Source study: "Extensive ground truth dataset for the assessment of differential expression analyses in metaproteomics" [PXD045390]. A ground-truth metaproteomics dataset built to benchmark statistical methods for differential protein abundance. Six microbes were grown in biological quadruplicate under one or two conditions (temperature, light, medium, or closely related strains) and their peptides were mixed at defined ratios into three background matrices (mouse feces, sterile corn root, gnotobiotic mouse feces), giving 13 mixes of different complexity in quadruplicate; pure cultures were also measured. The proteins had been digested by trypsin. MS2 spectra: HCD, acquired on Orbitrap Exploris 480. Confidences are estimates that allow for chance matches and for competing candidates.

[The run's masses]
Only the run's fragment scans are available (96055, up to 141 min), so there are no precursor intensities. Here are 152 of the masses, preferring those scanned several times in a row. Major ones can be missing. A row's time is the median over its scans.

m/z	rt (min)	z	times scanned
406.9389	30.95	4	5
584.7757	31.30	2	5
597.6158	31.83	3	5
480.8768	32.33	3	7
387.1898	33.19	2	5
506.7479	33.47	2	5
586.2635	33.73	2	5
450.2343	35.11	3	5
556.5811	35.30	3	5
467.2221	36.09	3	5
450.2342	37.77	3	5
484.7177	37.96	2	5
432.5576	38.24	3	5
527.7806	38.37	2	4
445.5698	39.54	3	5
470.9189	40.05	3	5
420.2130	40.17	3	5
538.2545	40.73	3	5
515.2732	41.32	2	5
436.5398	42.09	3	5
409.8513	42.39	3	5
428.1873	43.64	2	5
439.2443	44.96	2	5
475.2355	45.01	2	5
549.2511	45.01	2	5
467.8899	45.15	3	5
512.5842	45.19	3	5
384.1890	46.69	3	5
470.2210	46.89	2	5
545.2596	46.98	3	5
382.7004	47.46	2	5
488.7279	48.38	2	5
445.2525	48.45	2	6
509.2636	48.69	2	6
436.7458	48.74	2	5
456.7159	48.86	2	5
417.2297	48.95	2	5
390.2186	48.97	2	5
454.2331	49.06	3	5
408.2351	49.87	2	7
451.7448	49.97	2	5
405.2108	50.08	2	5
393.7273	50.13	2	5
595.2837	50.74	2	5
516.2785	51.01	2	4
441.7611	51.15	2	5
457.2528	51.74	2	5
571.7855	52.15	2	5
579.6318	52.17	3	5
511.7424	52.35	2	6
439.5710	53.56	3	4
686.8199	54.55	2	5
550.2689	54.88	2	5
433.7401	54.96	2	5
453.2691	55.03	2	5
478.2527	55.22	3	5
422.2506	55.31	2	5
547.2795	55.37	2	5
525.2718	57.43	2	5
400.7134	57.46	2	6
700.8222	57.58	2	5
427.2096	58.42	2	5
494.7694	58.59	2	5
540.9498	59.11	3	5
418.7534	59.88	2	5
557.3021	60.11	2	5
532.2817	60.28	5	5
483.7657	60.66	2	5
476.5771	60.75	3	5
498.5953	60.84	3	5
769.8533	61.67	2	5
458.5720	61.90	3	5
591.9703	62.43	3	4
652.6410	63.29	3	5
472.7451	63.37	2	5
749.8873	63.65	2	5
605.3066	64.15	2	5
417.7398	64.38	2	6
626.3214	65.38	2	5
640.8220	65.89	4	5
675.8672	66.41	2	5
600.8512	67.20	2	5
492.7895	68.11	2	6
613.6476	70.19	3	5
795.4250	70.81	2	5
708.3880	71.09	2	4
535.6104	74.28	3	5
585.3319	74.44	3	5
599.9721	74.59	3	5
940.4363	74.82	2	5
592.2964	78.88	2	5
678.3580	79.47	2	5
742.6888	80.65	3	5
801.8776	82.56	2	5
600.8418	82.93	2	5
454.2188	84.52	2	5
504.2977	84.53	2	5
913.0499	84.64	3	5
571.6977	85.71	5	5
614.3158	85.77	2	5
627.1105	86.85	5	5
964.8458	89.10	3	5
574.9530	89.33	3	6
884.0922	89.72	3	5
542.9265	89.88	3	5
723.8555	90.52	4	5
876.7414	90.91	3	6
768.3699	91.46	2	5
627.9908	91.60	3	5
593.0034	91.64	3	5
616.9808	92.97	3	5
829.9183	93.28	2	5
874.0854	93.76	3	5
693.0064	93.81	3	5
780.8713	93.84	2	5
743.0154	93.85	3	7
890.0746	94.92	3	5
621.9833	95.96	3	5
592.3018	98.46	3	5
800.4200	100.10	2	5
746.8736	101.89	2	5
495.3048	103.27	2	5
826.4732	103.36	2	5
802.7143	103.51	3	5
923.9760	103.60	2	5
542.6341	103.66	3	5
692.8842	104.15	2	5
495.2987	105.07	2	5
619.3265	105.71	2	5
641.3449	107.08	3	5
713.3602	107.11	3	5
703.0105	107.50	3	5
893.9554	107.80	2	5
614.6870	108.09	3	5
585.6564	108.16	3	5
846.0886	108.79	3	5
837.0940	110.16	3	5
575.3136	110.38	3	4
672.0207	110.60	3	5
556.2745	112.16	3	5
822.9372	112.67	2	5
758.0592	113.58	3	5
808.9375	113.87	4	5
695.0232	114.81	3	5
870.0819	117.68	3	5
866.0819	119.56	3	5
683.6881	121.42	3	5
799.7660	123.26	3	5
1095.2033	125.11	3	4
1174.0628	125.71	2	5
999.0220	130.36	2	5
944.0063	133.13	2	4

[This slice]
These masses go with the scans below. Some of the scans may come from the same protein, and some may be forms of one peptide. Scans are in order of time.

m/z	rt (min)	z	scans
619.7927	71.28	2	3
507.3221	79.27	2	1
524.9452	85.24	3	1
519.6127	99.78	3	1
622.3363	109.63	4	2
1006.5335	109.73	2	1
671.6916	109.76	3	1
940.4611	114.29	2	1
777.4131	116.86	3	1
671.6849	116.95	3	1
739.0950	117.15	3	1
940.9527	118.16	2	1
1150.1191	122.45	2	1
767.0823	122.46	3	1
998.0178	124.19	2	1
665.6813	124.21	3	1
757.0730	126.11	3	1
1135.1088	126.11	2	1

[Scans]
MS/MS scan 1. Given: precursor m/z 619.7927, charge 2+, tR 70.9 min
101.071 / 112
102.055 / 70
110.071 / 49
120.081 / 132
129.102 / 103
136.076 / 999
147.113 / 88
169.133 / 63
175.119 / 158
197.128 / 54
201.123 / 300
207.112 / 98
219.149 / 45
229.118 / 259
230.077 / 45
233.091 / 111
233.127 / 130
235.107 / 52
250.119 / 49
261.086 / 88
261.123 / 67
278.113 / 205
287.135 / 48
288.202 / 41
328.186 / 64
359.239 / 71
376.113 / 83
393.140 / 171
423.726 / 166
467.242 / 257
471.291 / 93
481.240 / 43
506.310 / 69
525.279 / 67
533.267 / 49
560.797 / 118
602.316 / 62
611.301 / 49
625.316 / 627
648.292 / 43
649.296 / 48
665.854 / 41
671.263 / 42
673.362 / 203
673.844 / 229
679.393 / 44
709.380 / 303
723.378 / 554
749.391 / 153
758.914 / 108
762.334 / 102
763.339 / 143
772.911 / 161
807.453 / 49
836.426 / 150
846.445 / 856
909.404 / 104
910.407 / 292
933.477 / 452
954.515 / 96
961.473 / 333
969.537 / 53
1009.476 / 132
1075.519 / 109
Peak assignments: 102.055 is immonium E | 120.081 is immonium F | 136.076 is immonium Y | 175.119 is y1 | 250.119 is a2 | 261.086 is b2-NH3 | 278.113 is b2 | 288.202 is y2 | 359.239 is y3 | 376.113 is b3-NH3 | 393.140 is b3 | 423.726 is y7 2+ | 481.240 is y8 2+ | 506.310 is y4 | 749.391 is y6 | 846.445 is y7 | 961.473 is y8 | 1075.519 is y9
Suggested sequence: YNDPENFALR
How sure: confident, 99%
Close rivals: nothing close
Source protein: Histidinol-phosphate aminotransferase (hisC3, Q1MJ83, Rhizobium johnstonii)
Probably co-isolated: DIVFNDASAER, 2+, precursor 618.80. Ions: 229.118 is b2 | 328.186 is b3 | 533.267 is y5 | 648.292 is y6 | 762.334 is y7 | 909.404 is y8

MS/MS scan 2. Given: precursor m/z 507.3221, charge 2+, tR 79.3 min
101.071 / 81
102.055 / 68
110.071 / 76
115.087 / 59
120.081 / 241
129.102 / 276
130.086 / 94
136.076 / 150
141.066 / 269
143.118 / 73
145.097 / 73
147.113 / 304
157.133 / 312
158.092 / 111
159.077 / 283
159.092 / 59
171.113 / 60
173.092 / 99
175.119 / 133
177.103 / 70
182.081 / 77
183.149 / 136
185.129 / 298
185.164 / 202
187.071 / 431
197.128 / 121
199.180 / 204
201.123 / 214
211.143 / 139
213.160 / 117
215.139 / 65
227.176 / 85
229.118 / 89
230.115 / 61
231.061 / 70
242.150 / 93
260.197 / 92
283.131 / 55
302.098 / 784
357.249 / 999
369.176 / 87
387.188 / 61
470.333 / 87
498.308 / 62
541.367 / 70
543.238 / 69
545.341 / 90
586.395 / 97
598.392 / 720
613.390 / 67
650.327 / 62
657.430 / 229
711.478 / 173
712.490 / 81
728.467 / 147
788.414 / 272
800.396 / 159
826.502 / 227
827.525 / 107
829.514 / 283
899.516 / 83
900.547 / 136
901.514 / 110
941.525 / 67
Peak assignments: 129.102 is y1-H2O | 130.086 is y1-NH3 | 147.113 is y1 | 157.133 is a2 | 185.129 is b2 | 260.197 is y2 | 586.395 is y6 | 657.430 is y7 | 728.467 is y8 | 829.514 is y9 | 900.547 is y10
Suggested sequence: LATAAALAALK
How sure: likely, 65%
Close rivals: LATAAAIAALK [unlikely, 30%]
Source protein: Histidinol-phosphate aminotransferase (hisC3, Q1MJ83, Rhizobium johnstonii)

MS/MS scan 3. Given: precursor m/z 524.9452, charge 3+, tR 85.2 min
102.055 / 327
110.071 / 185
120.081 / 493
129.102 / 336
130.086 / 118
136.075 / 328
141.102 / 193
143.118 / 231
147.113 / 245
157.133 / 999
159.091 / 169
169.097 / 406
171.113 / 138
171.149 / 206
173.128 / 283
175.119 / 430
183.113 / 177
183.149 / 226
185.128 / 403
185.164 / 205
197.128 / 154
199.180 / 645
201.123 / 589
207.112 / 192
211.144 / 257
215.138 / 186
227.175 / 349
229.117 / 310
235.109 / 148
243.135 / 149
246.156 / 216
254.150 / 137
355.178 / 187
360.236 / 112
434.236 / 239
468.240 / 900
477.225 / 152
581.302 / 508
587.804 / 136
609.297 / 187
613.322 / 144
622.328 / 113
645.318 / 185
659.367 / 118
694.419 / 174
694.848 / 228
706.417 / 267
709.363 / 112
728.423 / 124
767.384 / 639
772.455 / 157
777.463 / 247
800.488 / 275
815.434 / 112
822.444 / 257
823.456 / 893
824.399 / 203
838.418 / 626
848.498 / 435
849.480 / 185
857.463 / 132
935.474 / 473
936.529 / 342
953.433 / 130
Peak assignments: 102.055 is immonium E | 110.071 is immonium H | 120.081 is immonium F | 157.133 is a2 | 175.119 is y1 | 185.128 is b2 | 587.804 is y10 2+ | 613.322 is y11-CH4SO 2+ | 645.318 is y11 2+ | 694.848 is y12 2+ | 728.423 is y6 | 857.463 is y7
Suggested sequence: AIVDGLM[Oxidation]EHGVFIR
How sure: probable, 90%
Close rivals: nothing close
Source protein: Histidinol-phosphate aminotransferase (hisC3, Q1MJ83, Rhizobium johnstonii)

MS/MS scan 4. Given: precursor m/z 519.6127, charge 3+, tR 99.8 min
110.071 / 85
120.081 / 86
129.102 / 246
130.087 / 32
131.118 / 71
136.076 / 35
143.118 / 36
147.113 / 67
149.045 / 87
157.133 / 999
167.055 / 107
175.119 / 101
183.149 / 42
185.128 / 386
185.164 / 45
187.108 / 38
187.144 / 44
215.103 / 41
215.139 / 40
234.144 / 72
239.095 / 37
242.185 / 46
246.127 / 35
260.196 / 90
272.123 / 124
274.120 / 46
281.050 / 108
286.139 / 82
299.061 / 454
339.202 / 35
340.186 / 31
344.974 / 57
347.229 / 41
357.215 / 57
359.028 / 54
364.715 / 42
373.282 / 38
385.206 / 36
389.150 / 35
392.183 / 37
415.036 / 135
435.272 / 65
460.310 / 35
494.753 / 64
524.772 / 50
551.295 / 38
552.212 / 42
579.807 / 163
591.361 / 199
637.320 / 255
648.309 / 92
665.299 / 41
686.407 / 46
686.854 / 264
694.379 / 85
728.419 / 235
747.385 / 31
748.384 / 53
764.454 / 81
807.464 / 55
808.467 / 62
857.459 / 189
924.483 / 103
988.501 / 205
Against scan 3, this peptide measures about 16.00 Da lighter. The peaks in common include that scan's b2, y1, y6 and y7. Shifted by that mass, divided by the ion's charge: that scan's y10 2+ to 579.807, y11 2+ to 637.320, y12 2+ to 686.854.
Peak assignments: 110.071 is immonium H | 120.081 is immonium F | 157.133 is a2 | 175.119 is y1 | 185.128 is b2 | 187.108 is int VD-CO | 215.103 is int VD | 272.123 is int VDG | 286.139 is int DGL | 364.715 is y6 2+ | 385.206 is int IVDG | 435.272 is y3 | 494.753 is y8 2+ | 551.295 is y9 2+ | 579.807 is y10 2+ | 591.361 is y5 | 637.320 is y11 2+ | 686.854 is y12 2+ | 728.419 is y6 | 857.459 is y7 | 988.501 is y8
Suggested sequence: AIVDGLMEHGVFIR
How sure: confident, 99%
Close rivals: nothing close
Source protein: Histidinol-phosphate aminotransferase (hisC3, Q1MJ83, Rhizobium johnstonii)
Probably co-isolated: LC[Carbamidomethyl]DYILKL, 2+, precursor 519.29. Ions: 260.196 is y2 | 274.120 is b2 | 373.282 is y3 | 389.150 is b3 | 552.212 is b4 | 665.299 is b5 | 764.454 is y6 | 924.483 is y7

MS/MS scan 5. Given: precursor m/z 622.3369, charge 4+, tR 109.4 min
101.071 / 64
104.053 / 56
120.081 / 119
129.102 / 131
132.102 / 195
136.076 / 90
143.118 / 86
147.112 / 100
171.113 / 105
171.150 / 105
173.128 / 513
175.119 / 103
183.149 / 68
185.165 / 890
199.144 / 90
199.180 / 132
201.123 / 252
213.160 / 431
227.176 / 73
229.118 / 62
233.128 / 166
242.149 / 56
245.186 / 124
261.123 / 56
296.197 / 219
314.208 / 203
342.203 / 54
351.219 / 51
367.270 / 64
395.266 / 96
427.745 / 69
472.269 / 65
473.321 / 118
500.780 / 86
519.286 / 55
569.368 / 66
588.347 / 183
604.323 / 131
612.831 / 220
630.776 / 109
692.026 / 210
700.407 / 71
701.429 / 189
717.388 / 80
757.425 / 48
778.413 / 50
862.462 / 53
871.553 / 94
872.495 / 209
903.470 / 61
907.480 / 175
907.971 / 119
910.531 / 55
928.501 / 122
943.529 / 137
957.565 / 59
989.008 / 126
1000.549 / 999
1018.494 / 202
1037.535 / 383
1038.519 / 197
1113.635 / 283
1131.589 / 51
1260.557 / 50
Peak assignments: 136.076 is immonium Y | 175.119 is y1 | 185.165 is a2 | 213.160 is b2 | 296.197 is b3-H2O | 314.208 is b3 | 342.203 is int LLD | 351.219 is y6 2+ | 395.266 is b4-H2O | 473.321 is y4 | 588.347 is y5 | 692.026 is y18 3+ | 701.429 is y6 | 757.425 is y13 2+ | 907.480 is y16 2+ | 989.008 is y17 2+ | 1037.535 is y18 2+
Suggested sequence: LVTVPYANDREDLEGLLDAVKR
How sure: confident, 99%
Close rivals: nothing close
Source protein: Histidinol-phosphate aminotransferase (hisC3, Q1MJ83, Rhizobium johnstonii)
Probably co-isolated: KVVELMTAAGLI, 2+, precursor 622.86. Ions: 132.102 is y1 | 245.186 is y2 | 569.368 is b5 | 700.407 is b6 | 872.495 is b8 | 943.529 is b9 | 1000.549 is b10 | 1113.635 is b11

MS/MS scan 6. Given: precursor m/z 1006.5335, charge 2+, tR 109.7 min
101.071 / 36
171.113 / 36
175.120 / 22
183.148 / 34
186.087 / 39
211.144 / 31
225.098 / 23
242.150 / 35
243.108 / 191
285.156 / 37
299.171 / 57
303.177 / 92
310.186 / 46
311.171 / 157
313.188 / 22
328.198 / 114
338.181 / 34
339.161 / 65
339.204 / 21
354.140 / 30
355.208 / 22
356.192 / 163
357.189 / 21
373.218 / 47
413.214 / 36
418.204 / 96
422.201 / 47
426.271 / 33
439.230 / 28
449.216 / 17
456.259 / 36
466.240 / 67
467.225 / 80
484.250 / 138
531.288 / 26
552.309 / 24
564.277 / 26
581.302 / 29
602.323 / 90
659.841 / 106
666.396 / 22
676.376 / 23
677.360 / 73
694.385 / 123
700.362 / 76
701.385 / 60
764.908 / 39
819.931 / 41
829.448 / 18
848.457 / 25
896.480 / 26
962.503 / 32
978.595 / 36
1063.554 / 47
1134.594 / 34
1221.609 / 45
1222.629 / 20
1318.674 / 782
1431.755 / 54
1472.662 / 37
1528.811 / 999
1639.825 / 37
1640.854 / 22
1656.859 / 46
Peak assignments: 101.071 is immonium Q | 171.113 is int GL | 175.120 is y1 | 183.148 is int PL-CO | 186.087 is b2 | 211.144 is int PL | 225.098 is b3-H2O | 242.150 is int LQ | 243.108 is b3 | 285.156 is int NGL | 299.171 is int GLQ | 303.177 is y3 | 328.198 is a4 | 338.181 is b4-H2O | 339.161 is b4-NH3 | 339.204 is int LQP | 356.192 is b4 | 413.214 is int NGLQ | 418.204 is y4 | 456.259 is a5 | 466.240 is b5-H2O | 467.225 is b5-NH3 | 484.250 is b5 | 531.288 is y5 | 564.277 is b6-NH3 | 581.302 is b6 | 602.323 is y6 | 659.841 is y13 2+ | 666.396 is a7 | 676.376 is b7-H2O | 677.360 is b7-NH3 | 694.385 is b7 | 701.385 is y7 | 764.908 is y15 2+ | 819.931 is y16-H2O 2+ | 848.457 is y8 | 962.503 is y9 | 1063.554 is y10 | 1134.594 is y11 | 1221.609 is y12 | 1318.674 is y13 | 1431.755 is y14 | 1528.811 is y15 | 1639.825 is y16-NH3 | 1656.859 is y16
Suggested sequence: ANGLQPLPSATNFVAIDAGR
How sure: confident, 99%
Close rivals: nothing close
Source protein: Histidinol-phosphate aminotransferase (hisC3, Q1MJ83, Rhizobium johnstonii)

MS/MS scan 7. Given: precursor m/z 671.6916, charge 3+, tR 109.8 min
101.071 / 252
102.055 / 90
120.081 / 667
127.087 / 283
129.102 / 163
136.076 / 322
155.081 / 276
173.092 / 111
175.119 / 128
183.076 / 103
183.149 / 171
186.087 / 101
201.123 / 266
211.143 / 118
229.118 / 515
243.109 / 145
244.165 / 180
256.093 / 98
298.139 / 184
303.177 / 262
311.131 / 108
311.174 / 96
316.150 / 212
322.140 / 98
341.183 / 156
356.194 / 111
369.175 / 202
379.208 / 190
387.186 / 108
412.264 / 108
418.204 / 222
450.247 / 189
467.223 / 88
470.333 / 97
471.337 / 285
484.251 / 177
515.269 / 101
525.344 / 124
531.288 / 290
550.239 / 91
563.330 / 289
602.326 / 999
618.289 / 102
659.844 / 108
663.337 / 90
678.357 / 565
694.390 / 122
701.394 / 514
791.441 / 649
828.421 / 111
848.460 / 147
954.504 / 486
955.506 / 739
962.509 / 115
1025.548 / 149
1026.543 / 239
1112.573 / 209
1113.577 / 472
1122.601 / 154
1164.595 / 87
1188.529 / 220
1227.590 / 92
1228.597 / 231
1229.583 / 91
Peak assignments: 101.071 is immonium Q | 120.081 is immonium F | 175.119 is y1 | 186.087 is b2 | 243.109 is b3 | 303.177 is y3 | 356.194 is b4 | 418.204 is y4 | 467.223 is b5-NH3 | 484.251 is b5 | 531.288 is y5 | 602.326 is y6 | 618.289 is int PSATNF | 659.844 is y13 2+ | 694.390 is b7 | 701.394 is y7 | 791.441 is b8 | 848.460 is y8 | 962.509 is y9 | 1164.595 is b12
Suggested sequence: ANGLQPLPSATNFVAIDAGR via the M+1 peak
How sure: probable, 90%
Close rivals: nothing close
Source protein: Histidinol-phosphate aminotransferase (hisC3, Q1MJ83, Rhizobium johnstonii)
Probably co-isolated: LDSAYLDIAGFR, 2+, precursor 670.84. Ions: 229.118 is b2 | 316.150 is b3 | 379.208 is y3 | 387.186 is b4 | 450.247 is y4 | 563.330 is y5 | 663.337 is b6 | 678.357 is y6 | 954.504 is y8 | 1112.573 is y10

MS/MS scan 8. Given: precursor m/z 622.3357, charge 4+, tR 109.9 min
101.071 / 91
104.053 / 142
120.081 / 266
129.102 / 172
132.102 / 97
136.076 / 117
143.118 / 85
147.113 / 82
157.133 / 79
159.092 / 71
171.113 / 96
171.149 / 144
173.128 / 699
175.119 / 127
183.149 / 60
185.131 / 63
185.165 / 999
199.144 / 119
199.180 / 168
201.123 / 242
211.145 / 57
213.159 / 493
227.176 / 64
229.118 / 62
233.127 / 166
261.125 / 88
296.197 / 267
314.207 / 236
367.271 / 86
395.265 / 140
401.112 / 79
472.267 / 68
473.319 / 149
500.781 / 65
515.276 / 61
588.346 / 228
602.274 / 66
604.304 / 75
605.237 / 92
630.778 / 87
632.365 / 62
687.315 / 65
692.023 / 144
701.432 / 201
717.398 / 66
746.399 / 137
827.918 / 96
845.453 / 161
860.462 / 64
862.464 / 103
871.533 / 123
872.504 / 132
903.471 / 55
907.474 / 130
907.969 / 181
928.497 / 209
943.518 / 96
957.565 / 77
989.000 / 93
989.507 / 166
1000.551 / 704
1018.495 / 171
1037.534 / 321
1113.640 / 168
The same precursor as scan 5 and at about the same time. Recurring here: that scan's y1, y4, y5, y6, y16 2+, y17 2+, y18 2+ and y18 3+.
Peak assignments: 136.076 is immonium Y | 175.119 is y1 | 185.165 is a2 | 213.159 is b2 | 296.197 is b3-H2O | 314.207 is b3 | 395.265 is b4-H2O | 473.319 is y4 | 588.346 is y5 | 692.023 is y18 3+ | 701.432 is y6 | 871.533 is y8 | 907.474 is y16 2+ | 907.969 is y16 2+ isotope | 989.000 is y17 2+ | 989.507 is y17 2+ isotope | 1037.534 is y18 2+
Suggested sequence: LVTVPYANDREDLEGLLDAVKR
How sure: probable, 90%
Close rivals: nothing close
Source protein: Histidinol-phosphate aminotransferase (hisC3, Q1MJ83, Rhizobium johnstonii)

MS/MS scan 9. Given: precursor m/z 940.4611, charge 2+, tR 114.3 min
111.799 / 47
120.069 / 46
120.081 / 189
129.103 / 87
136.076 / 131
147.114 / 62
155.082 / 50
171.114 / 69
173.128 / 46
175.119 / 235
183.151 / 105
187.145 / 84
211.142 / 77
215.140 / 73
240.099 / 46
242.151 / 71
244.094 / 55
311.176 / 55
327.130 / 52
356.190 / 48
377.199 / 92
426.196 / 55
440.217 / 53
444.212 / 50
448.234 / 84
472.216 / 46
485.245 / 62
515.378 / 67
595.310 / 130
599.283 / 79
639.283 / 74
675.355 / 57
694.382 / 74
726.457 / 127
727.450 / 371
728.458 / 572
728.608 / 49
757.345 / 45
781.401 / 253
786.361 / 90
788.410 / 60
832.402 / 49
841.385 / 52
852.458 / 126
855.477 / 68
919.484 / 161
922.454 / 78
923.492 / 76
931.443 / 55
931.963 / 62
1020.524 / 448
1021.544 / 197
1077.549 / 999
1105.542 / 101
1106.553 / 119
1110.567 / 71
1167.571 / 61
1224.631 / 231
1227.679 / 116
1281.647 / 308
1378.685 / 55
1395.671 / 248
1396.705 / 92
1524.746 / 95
Peak assignments: 120.081 is immonium F | 155.082 is int GP | 171.114 is b2 | 175.119 is y1 | 242.151 is b3 | 244.094 is int NE | 356.190 is b4 | 377.199 is y3 | 448.234 is y4 | 485.245 is b5 | 595.310 is y5 | 599.283 is b6 | 639.283 is b7-NH3 | 694.382 is y6 | 781.401 is y7 | 786.361 is b8-NH3 | 852.458 is y8 | 923.492 is y9 | 931.443 is precursor-H2O 2+ | 931.963 is precursor-NH3 2+ | 1020.524 is y10 | 1077.549 is y11 | 1224.631 is y12 | 1281.647 is y13 | 1378.685 is y14-NH3 | 1395.671 is y14 | 1524.746 is y15
Suggested sequence: IGANENGFGPAASVFAAMR
How sure: confident, 99%
Close rivals: nothing close
Source protein: Histidinol-phosphate aminotransferase (hisC3, Q1MJ83, Rhizobium johnstonii)

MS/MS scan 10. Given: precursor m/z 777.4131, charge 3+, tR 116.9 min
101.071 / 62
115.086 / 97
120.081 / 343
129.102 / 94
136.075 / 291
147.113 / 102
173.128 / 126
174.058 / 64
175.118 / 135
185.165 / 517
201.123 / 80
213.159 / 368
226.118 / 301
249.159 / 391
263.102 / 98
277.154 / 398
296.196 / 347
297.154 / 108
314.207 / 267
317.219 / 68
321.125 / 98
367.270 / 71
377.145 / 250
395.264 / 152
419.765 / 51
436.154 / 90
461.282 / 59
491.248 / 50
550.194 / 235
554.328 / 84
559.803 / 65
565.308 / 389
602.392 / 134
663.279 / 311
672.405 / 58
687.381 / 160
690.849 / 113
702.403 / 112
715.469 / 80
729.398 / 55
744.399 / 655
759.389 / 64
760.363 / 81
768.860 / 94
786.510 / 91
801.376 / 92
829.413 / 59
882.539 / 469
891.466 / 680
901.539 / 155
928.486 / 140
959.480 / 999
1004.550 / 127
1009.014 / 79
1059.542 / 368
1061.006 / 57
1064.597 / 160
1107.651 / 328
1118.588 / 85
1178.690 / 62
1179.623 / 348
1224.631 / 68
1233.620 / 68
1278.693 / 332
Relative to scan 8, this peptide measures about 156.10 Da lighter. Recurring here: scan 8's b2 and b3. Shifted by that mass, divided by the ion's charge: that scan's y4 to 317.219 (y3 here), y18 2+ to 959.480 (y17 2+ here).
Peak assignments: 129.102 is y1-H2O | 136.075 is immonium Y | 147.113 is y1 | 185.165 is a2 | 213.159 is b2 | 296.196 is b3-H2O | 314.207 is b3 | 317.219 is y3 | 395.264 is b4-H2O | 565.308 is b10 2+ | 959.480 is y17 2+ | 1009.014 is y18 2+ | 1059.542 is y19 2+
Suggested sequence: LVTVPYANDREDLEGLLDAVK
How sure: probable, 90%
Close rivals: nothing close
Source protein: Histidinol-phosphate aminotransferase (hisC3, Q1MJ83, Rhizobium johnstonii)
Probably co-isolated: YLVDYDAIGATLIK, 2+, precursor 777.92. Ions: 277.154 is b2 | 491.248 is b4 | 715.469 is y7 | 786.510 is y8 | 901.539 is y9 | 1064.597 is y10 | 1179.623 is y11 | 1278.693 is y12

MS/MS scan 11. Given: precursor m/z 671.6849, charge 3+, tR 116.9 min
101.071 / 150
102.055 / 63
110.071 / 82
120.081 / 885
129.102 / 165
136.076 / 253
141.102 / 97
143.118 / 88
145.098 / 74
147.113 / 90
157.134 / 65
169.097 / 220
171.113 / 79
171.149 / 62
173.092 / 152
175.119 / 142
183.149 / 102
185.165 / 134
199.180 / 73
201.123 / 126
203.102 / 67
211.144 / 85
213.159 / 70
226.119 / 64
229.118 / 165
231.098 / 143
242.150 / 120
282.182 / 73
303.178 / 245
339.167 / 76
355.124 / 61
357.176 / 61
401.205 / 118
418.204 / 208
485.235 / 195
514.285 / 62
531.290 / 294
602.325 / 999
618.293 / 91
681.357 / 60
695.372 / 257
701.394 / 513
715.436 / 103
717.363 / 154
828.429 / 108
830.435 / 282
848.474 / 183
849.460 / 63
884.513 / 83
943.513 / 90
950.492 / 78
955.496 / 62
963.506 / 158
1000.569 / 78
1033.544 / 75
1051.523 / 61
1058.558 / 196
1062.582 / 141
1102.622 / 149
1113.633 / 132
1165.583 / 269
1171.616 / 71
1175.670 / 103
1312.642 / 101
Peak assignments: 102.055 is immonium E | 120.081 is immonium F | 143.118 is int GL-CO | 145.098 is int AT-CO | 171.113 is int GL | 173.092 is int AT | 175.119 is y1 | 183.149 is int PL-CO | 201.123 is int ID-CO | 211.144 is int PL | 229.118 is int ID | 303.178 is y3 | 339.167 is b4-NH3 | 357.176 is int PSAT | 418.204 is y4 | 485.235 is b5 | 531.290 is y5 | 602.325 is y6 | 695.372 is b7 | 701.394 is y7 | 950.492 is b10 | 1165.583 is b12 | 1312.642 is b13
Suggested sequence: ANGLEPLPSATNFVAIDAGR
How sure: confident, 99%
Close rivals: nothing close
Source protein: Histidinol-phosphate aminotransferase (hisC3, Q1MJ83, Rhizobium johnstonii) (or a close relative)

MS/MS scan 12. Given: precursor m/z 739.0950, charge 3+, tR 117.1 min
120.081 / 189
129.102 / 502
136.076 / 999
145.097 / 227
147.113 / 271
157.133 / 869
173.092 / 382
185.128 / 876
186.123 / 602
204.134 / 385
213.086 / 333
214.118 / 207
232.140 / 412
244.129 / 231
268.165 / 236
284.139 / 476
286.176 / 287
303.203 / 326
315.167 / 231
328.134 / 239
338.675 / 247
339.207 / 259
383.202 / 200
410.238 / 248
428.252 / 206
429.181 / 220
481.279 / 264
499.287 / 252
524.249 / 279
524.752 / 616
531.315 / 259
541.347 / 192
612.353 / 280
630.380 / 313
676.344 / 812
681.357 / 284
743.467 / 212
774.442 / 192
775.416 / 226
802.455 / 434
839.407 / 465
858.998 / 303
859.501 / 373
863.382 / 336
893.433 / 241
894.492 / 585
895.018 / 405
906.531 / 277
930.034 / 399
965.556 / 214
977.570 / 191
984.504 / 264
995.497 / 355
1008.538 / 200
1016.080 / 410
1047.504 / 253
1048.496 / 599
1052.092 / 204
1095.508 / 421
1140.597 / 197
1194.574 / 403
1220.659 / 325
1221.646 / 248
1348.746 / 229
Peak assignments: 129.102 is y1-H2O | 136.076 is immonium Y | 145.097 is int AT-CO | 147.113 is y1 | 157.133 is a2 | 173.092 is int AT | 185.128 is b2 | 186.123 is y2-H2O | 204.134 is y2 | 214.118 is int AAA | 244.129 is int KD | 268.165 is b3-H2O | 286.176 is b3 | 303.203 is y3 | 315.167 is int ATAA | 339.207 is b4-H2O | 410.238 is b5-H2O | 428.252 is b5 | 481.279 is b6-H2O | 499.287 is b6 | 531.315 is y5 | 630.380 is y6 | 743.467 is y7 | 802.455 is y15 2+ | 858.998 is y16 2+ | 859.501 is y16 2+ isotope | 906.531 is y8 | 930.034 is y18 2+ | 965.556 is y19 2+ | 977.570 is y9 | 1016.080 is y20 2+ | 1220.659 is y11 | 1348.746 is y12
Suggested sequence: LATAAALAALKDQAYLVEVVGK
How sure: likely, 65%
Close rivals: LATAAAIAALKDQAYLVEVVGK [unlikely, 30%]
Source protein: Histidinol-phosphate aminotransferase (hisC3, Q1MJ83, Rhizobium johnstonii)

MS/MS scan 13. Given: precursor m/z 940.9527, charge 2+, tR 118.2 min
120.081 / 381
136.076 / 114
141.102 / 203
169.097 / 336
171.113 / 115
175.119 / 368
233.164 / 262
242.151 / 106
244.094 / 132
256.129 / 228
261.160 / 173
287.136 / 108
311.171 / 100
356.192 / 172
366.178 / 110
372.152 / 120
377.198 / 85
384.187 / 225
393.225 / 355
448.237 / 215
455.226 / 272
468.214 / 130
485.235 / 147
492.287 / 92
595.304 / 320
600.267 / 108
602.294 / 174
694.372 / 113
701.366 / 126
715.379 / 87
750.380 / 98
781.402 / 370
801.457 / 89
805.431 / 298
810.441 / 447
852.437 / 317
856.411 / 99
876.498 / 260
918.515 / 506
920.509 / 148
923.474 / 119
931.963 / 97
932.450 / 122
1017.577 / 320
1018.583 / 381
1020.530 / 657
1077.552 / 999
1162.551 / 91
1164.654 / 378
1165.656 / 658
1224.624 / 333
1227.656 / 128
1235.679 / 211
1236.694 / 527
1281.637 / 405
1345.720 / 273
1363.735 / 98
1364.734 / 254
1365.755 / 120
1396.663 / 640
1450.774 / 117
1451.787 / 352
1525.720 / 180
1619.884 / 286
Compared with scan 9, this peptide measures about 0.98 Da heavier. Shared peaks include that scan's y5, y6, y7, y9, y10, y11, y12 and y13. Shifted by that mass: that scan's b6 to 600.267, y14 to 1396.663, y15 to 1525.720.
Peak assignments: 120.081 is immonium F | 141.102 is int PA-CO | 169.097 is int PA | 171.113 is b2 | 175.119 is y1 | 242.151 is b3 | 244.094 is int NE | 356.192 is b4 | 372.152 is int GANE | 377.198 is y3 | 448.237 is y4 | 468.214 is b5-NH3 | 485.235 is b5 | 595.304 is y5 | 600.267 is b6 | 694.372 is y6 | 781.402 is y7 | 852.437 is y8 | 923.474 is y9 | 931.963 is precursor-H2O 2+ | 932.450 is precursor-NH3 2+ | 1020.530 is y10 | 1077.552 is y11 | 1224.624 is y12 | 1281.637 is y13 | 1396.663 is y14 | 1525.720 is y15
Suggested sequence: IGANEN[Deamidated]GFGPAASVFAAMR
How sure: confident, 99%
Close rivals: nothing close
Source protein: Histidinol-phosphate aminotransferase (hisC3, Q1MJ83, Rhizobium johnstonii)

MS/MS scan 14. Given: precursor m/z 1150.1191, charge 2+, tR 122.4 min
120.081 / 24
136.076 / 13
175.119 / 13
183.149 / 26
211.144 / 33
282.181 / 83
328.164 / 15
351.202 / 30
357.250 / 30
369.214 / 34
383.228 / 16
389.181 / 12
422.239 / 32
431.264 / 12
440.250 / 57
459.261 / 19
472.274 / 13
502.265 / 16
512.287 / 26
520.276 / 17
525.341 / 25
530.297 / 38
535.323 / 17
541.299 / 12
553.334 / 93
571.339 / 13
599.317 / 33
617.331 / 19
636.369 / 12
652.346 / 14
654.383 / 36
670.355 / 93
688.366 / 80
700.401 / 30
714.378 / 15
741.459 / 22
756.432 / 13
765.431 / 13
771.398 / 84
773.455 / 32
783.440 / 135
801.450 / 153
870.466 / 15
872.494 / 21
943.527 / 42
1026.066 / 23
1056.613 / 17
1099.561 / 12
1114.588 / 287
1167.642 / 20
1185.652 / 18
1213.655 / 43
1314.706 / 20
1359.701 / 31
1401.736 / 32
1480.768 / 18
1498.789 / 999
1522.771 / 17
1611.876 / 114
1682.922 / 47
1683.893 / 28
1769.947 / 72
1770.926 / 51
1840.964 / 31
Peak assignments: 120.081 is immonium F | 175.119 is y1 | 183.149 is int PL-CO | 211.144 is int PL | 282.181 is int PLA | 328.164 is b3-H2O | 369.214 is int PLAS | 383.228 is int TPLA | 431.264 is a4 | 440.250 is int PLASA | 459.261 is b4 | 512.287 is b5-H2O | 530.297 is b5 | 553.334 is int PLASAL | 599.317 is b6-H2O | 617.331 is b6 | 670.355 is b7-H2O | 688.366 is b7 | 714.378 is y6 | 771.398 is y7 | 773.455 is a8 | 783.440 is b8-H2O | 801.450 is b8 | 870.466 is y8 | 1026.066 is y20 2+ | 1114.588 is y10 | 1167.642 is b12-H2O | 1185.652 is b12 | 1213.655 is y11 | 1314.706 is y12 | 1401.736 is y13 | 1480.768 is y14-H2O | 1498.789 is y14 | 1611.876 is y15 | 1682.922 is b17 | 1769.947 is y17 | 1840.964 is y18
Suggested sequence: FTPLASALPSTVPFVGPEAIER
How sure: confident, 99%
Close rivals: nothing close
Source protein: Histidinol-phosphate aminotransferase (hisC3, Q1MJ83, Rhizobium johnstonii)
Probably co-isolated: VLDKNEDNFGYNAQTSEYGDMIAMGIVDPLK, 3+, precursor 1149.87. Ions: 357.250 is y3 | 472.274 is y4 | 872.494 is y8 | 943.527 is y9 | 1056.613 is y10 | 1359.701 is y13 | 1522.771 is y14

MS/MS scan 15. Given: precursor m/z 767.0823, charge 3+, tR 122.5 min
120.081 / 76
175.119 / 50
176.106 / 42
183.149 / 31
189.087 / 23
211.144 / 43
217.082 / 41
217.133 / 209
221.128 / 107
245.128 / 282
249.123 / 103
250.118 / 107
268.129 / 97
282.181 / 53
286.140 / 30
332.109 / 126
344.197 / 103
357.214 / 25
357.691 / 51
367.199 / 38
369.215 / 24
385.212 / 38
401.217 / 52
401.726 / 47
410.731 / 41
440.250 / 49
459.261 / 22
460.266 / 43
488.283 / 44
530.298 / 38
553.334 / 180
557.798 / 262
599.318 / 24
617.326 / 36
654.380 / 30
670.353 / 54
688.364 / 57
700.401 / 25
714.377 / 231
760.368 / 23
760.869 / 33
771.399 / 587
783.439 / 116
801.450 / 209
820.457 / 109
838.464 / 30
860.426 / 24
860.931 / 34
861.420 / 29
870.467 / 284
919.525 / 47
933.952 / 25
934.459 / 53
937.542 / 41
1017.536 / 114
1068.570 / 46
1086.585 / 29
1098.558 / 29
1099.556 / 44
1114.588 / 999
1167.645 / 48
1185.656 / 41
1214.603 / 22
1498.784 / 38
The same neutral mass as scan 14, at another charge and at about the same time. The peaks in common include scan 14's b8, b12, y1, y6, y7, y8, y10 and y14.
Peak assignments: 120.081 is immonium F | 175.119 is y1 | 183.149 is int PL-CO | 189.087 is int ST | 211.144 is int PL | 217.133 is int PF-CO | 221.128 is a2 | 245.128 is int PF | 249.123 is b2 | 268.129 is int PST-H2O | 282.181 is int PLA | 286.140 is int PST | 344.197 is int VPF | 357.691 is y6 2+ | 369.215 is int PLAS | 401.217 is int PFVG | 440.250 is int PLASA | 459.261 is b4 | 488.283 is y4 | 530.298 is b5 | 553.334 is int PLASAL | 557.798 is y10 2+ | 599.318 is b6-H2O | 617.326 is b6 | 670.353 is b7-H2O | 688.364 is b7 | 714.377 is y6 | 771.399 is y7 | 783.439 is b8-H2O | 801.450 is b8 | 870.467 is y8 | 1017.536 is y9 | 1068.570 is b11-H2O | 1086.585 is b11 | 1114.588 is y10 | 1167.645 is b12-H2O | 1185.656 is b12 | 1498.784 is y14
Suggested sequence: FTPLASALPSTVPFVGPEAIER
How sure: confident, 99%
Close rivals: nothing close
Source protein: Histidinol-phosphate aminotransferase (hisC3, Q1MJ83, Rhizobium johnstonii)

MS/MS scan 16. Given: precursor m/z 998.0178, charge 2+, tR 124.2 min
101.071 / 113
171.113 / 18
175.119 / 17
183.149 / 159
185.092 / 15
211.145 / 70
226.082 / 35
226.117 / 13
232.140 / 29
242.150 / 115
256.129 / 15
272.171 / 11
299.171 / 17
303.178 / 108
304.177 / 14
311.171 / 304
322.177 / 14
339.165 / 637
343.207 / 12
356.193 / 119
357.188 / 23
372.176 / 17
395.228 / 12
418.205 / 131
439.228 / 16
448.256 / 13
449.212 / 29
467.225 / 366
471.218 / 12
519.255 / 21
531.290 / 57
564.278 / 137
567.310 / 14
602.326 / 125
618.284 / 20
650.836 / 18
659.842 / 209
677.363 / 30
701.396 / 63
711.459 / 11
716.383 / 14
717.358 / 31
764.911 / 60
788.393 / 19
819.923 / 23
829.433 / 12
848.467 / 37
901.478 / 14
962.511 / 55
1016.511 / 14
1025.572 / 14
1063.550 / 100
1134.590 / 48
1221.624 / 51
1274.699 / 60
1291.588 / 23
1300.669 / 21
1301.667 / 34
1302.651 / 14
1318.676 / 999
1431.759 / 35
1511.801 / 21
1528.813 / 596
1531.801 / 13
Compared with scan 11, this peptide measures about 18.01 Da lighter. Shared peaks include scan 11's y1, y3, y4, y5, y6 and y7. Shifted by that mass: scan 11's b5 to 467.225, b7 to 677.363.
Peak assignments: 171.113 is int GL | 175.119 is y1 | 183.149 is int PL-CO | 185.092 is int PS | 211.145 is int PL | 226.082 is b3-NH3 | 232.140 is y2 | 256.129 is int PSA | 303.178 is y3 | 322.177 is int LE[Dehydrated]P | 339.165 is b4-NH3 | 356.193 is b4 | 395.228 is int PLPS | 418.205 is y4 | 439.228 is a5 | 449.212 is b5-H2O | 467.225 is b5 | 471.218 is int PSATN | 531.290 is y5 | 564.278 is b6 | 567.310 is int PLPSAT | 602.326 is y6 | 650.836 is y13-H2O 2+ | 659.842 is y13 2+ | 677.363 is b7 | 701.396 is y7 | 716.383 is y14 2+ | 764.911 is y15 2+ | 848.467 is y8 | 962.511 is y9 | 1016.511 is b11-NH3 | 1063.550 is y10 | 1134.590 is y11 | 1221.624 is y12 | 1300.669 is y13-H2O | 1318.676 is y13 | 1431.759 is y14 | 1528.813 is y15
Suggested sequence: ANGLE[Dehydrated]PLPSATNFVAIDAGR
How sure: probable, 90%
Close rivals: nothing close
Source protein: Histidinol-phosphate aminotransferase (hisC3, Q1MJ83, Rhizobium johnstonii) (or a close relative)

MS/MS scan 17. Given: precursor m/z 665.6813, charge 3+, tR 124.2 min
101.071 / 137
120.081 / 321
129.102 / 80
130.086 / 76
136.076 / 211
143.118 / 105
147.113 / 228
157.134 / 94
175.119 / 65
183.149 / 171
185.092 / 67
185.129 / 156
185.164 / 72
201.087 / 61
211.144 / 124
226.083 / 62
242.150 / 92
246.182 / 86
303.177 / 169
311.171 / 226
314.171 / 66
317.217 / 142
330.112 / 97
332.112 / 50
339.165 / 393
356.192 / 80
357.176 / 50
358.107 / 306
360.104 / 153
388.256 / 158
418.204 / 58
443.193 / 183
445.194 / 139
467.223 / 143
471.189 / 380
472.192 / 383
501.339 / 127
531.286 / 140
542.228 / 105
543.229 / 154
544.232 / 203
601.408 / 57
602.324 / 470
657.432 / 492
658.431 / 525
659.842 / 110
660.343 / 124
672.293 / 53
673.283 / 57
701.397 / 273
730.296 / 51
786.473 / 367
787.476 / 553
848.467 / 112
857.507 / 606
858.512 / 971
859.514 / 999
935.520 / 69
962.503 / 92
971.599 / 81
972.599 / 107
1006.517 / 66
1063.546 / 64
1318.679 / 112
Relative to scan 6, the neutral mass is about 17.03 Da lighter. The peaks in common include scan 6's y5, y6, y7, y8, y9, y10, y13 and y13 2+. Shifted by that mass: that scan's b3 to 226.083, b4 to 339.165, b5 to 467.223.
Peak assignments: 101.071 is immonium Q | 120.081 is immonium F | 175.119 is y1 | 226.083 is b3 | 303.177 is y3 | 311.171 is a4 | 339.165 is b4 | 357.176 is int PSAT | 418.204 is y4 | 467.223 is b5 | 531.286 is y5 | 602.324 is y6 | 659.842 is y13 2+ | 660.343 is b7-NH3 | 701.397 is y7 | 848.467 is y8 | 962.503 is y9 | 1063.546 is y10 | 1318.679 is y13
Suggested sequence: AN[Ammonia-loss]GLQPLPSATNFVAIDAGR
How sure: likely, 65%
Close rivals: ANGLQ[Ammonia-loss]PLPSATNFVAIDAGR [unlikely, 5%]; another sequence or form [unlikely, 30%]
Source protein: Histidinol-phosphate aminotransferase (hisC3, Q1MJ83, Rhizobium johnstonii), if the peptide is right

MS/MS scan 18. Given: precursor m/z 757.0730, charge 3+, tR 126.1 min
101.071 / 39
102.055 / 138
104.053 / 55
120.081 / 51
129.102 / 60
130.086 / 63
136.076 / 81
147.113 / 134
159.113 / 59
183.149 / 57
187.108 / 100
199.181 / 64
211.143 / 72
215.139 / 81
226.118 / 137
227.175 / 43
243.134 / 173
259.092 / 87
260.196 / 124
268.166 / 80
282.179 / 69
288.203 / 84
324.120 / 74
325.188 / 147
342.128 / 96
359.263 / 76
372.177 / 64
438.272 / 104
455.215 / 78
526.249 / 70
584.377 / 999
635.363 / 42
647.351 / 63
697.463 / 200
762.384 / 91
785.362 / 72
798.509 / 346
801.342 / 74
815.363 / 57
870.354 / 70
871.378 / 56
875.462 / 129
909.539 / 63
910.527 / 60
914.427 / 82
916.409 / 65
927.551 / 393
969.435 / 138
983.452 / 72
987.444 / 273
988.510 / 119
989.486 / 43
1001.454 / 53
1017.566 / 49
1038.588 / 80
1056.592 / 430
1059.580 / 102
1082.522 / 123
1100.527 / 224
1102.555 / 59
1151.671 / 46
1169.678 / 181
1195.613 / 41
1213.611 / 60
Peak assignments: 101.071 is immonium Q | 102.055 is immonium E | 104.053 is immonium M | 129.102 is y1-H2O | 130.086 is y1-NH3 | 147.113 is y1 | 159.113 is a2 | 183.149 is int LP-CO | 187.108 is b2 | 199.181 is int LL-CO | 211.143 is int LP | 215.139 is int TL | 226.118 is int PQ | 227.175 is int LL | 243.134 is int LE | 259.092 is int EE | 260.196 is y2 | 268.166 is b3-H2O | 325.188 is b4-H2O | 359.263 is y3 | 372.177 is int LEE | 438.272 is int LPQV | 584.377 is y5 | 697.463 is y6 | 785.362 is b8 | 798.509 is y7 | 909.539 is y8-H2O | 910.527 is y8-NH3 | 916.409 is b9 | 927.551 is y8 | 969.435 is b10-H2O | 987.444 is b10 | 1038.588 is y9-H2O | 1056.592 is y9 | 1082.522 is b11-H2O | 1100.527 is b11 | 1151.671 is y10-H2O | 1169.678 is y10 | 1213.611 is b12
Suggested sequence: VSVGPETDMALLEETLPQVLK
How sure: confident, 99%
Close rivals: nothing close
Source protein: Histidinol-phosphate aminotransferase (hisC3, Q1MJ83, Rhizobium johnstonii)
Probably co-isolated: DEPLAILDFPDIR, 2+, precursor 757.40. Ions: 288.203 is y2 | 342.128 is b3 | 455.215 is b4 | 526.249 is b5 | 647.351 is y5 | 875.462 is y7 | 1059.580 is y9

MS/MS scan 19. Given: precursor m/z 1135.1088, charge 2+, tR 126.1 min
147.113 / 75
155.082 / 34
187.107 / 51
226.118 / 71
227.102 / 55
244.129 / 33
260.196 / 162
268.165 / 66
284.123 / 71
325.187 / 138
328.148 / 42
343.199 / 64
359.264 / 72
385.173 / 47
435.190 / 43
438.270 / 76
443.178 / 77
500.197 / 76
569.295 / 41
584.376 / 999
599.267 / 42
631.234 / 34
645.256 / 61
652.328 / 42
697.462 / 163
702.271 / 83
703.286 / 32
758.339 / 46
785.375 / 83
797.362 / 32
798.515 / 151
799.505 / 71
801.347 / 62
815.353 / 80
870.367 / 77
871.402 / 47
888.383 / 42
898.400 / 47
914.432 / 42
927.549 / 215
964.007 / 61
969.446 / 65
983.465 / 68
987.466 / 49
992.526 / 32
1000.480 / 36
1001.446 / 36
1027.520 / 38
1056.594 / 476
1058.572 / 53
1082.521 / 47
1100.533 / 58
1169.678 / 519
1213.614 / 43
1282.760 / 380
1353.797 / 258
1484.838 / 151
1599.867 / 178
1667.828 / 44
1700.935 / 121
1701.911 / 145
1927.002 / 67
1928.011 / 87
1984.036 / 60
The same neutral mass as scan 18, at another charge and at about the same time. Shared peaks include that scan's y2, y3, y5, y6, y7, y8, y9 and y10.
Peak assignments: 147.113 is y1 | 155.082 is int GP | 187.107 is b2 | 226.118 is int PQ | 227.102 is int PE | 244.129 is int SVG | 260.196 is y2 | 268.165 is b3-H2O | 284.123 is int GPE | 325.187 is b4-H2O | 328.148 is int PET | 343.199 is b4 | 359.264 is y3 | 385.173 is int GPET | 438.270 is int LPQV | 443.178 is int PETD | 569.295 is b6 | 584.376 is y5 | 645.256 is int PETDMA | 652.328 is b7-H2O | 697.462 is y6 | 785.375 is b8 | 798.515 is y7 | 898.400 is b9-H2O | 927.549 is y8 | 964.007 is y17 2+ | 969.446 is b10-H2O | 992.526 is y18 2+ | 1056.594 is y9 | 1082.521 is b11-H2O | 1100.533 is b11 | 1169.678 is y10 | 1213.614 is b12 | 1282.760 is y11 | 1353.797 is y12 | 1484.838 is y13 | 1599.867 is y14 | 1667.828 is b16-H2O | 1700.935 is y15 | 1927.002 is y17 | 1928.011 is y17 isotope | 1984.036 is y18
Suggested sequence: VSVGPETDMALLEETLPQVLK
How sure: confident, 99%
Close rivals: nothing close
Source protein: Histidinol-phosphate aminotransferase (hisC3, Q1MJ83, Rhizobium johnstonii)

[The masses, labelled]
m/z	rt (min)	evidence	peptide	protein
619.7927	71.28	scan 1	YNDPENFALR	hisC3
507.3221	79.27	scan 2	LATAAALAALK (I or L uncertain)	hisC3
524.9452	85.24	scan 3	AIVDGLM[Oxidation]EHGVFIR	hisC3
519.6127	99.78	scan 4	AIVDGLMEHGVFIR	hisC3
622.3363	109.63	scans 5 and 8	LVTVPYANDREDLEGLLDAVKR	hisC3
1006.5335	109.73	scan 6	ANGLQPLPSATNFVAIDAGR	hisC3
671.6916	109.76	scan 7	ANGLQPLPSATNFVAIDAGR via the M+1 peak	hisC3
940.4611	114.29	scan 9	IGANENGFGPAASVFAAMR	hisC3
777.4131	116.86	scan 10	LVTVPYANDREDLEGLLDAVK	hisC3
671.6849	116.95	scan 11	ANGLEPLPSATNFVAIDAGR	hisC3 (or a close relative)
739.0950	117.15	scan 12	LATAAALAALKDQAYLVEVVGK (I or L uncertain)	hisC3
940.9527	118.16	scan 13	IGANEN[Deamidated]GFGPAASVFAAMR	hisC3
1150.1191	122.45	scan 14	FTPLASALPSTVPFVGPEAIER	hisC3
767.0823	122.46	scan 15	FTPLASALPSTVPFVGPEAIER	hisC3
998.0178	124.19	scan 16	ANGLE[Dehydrated]PLPSATNFVAIDAGR	hisC3 (or a close relative)
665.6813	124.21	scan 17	AN[Ammonia-loss]GLQPLPSATNFVAIDAGR (uncertain)	hisC3, if the peptide is right
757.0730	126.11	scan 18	VSVGPETDMALLEETLPQVLK	hisC3
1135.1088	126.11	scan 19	VSVGPETDMALLEETLPQVLK	hisC3

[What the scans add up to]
- Scans 1, 2, 3, 4, 5, 6, 7, 8, 9, 10, 11, 12, 13, 14, 15, 16, 18 and 19: 11 peptides of Histidinol-phosphate aminotransferase (hisC3, Q1MJ83, Rhizobium johnstonii). These scans cover residues 7-28, 38-56, 65-74, 133-154, 260-281, 295-314, 321-334 and 347-367 of its 371 residues. 1 of the peptides could also come from a close relative. Scan 17 may belong here too.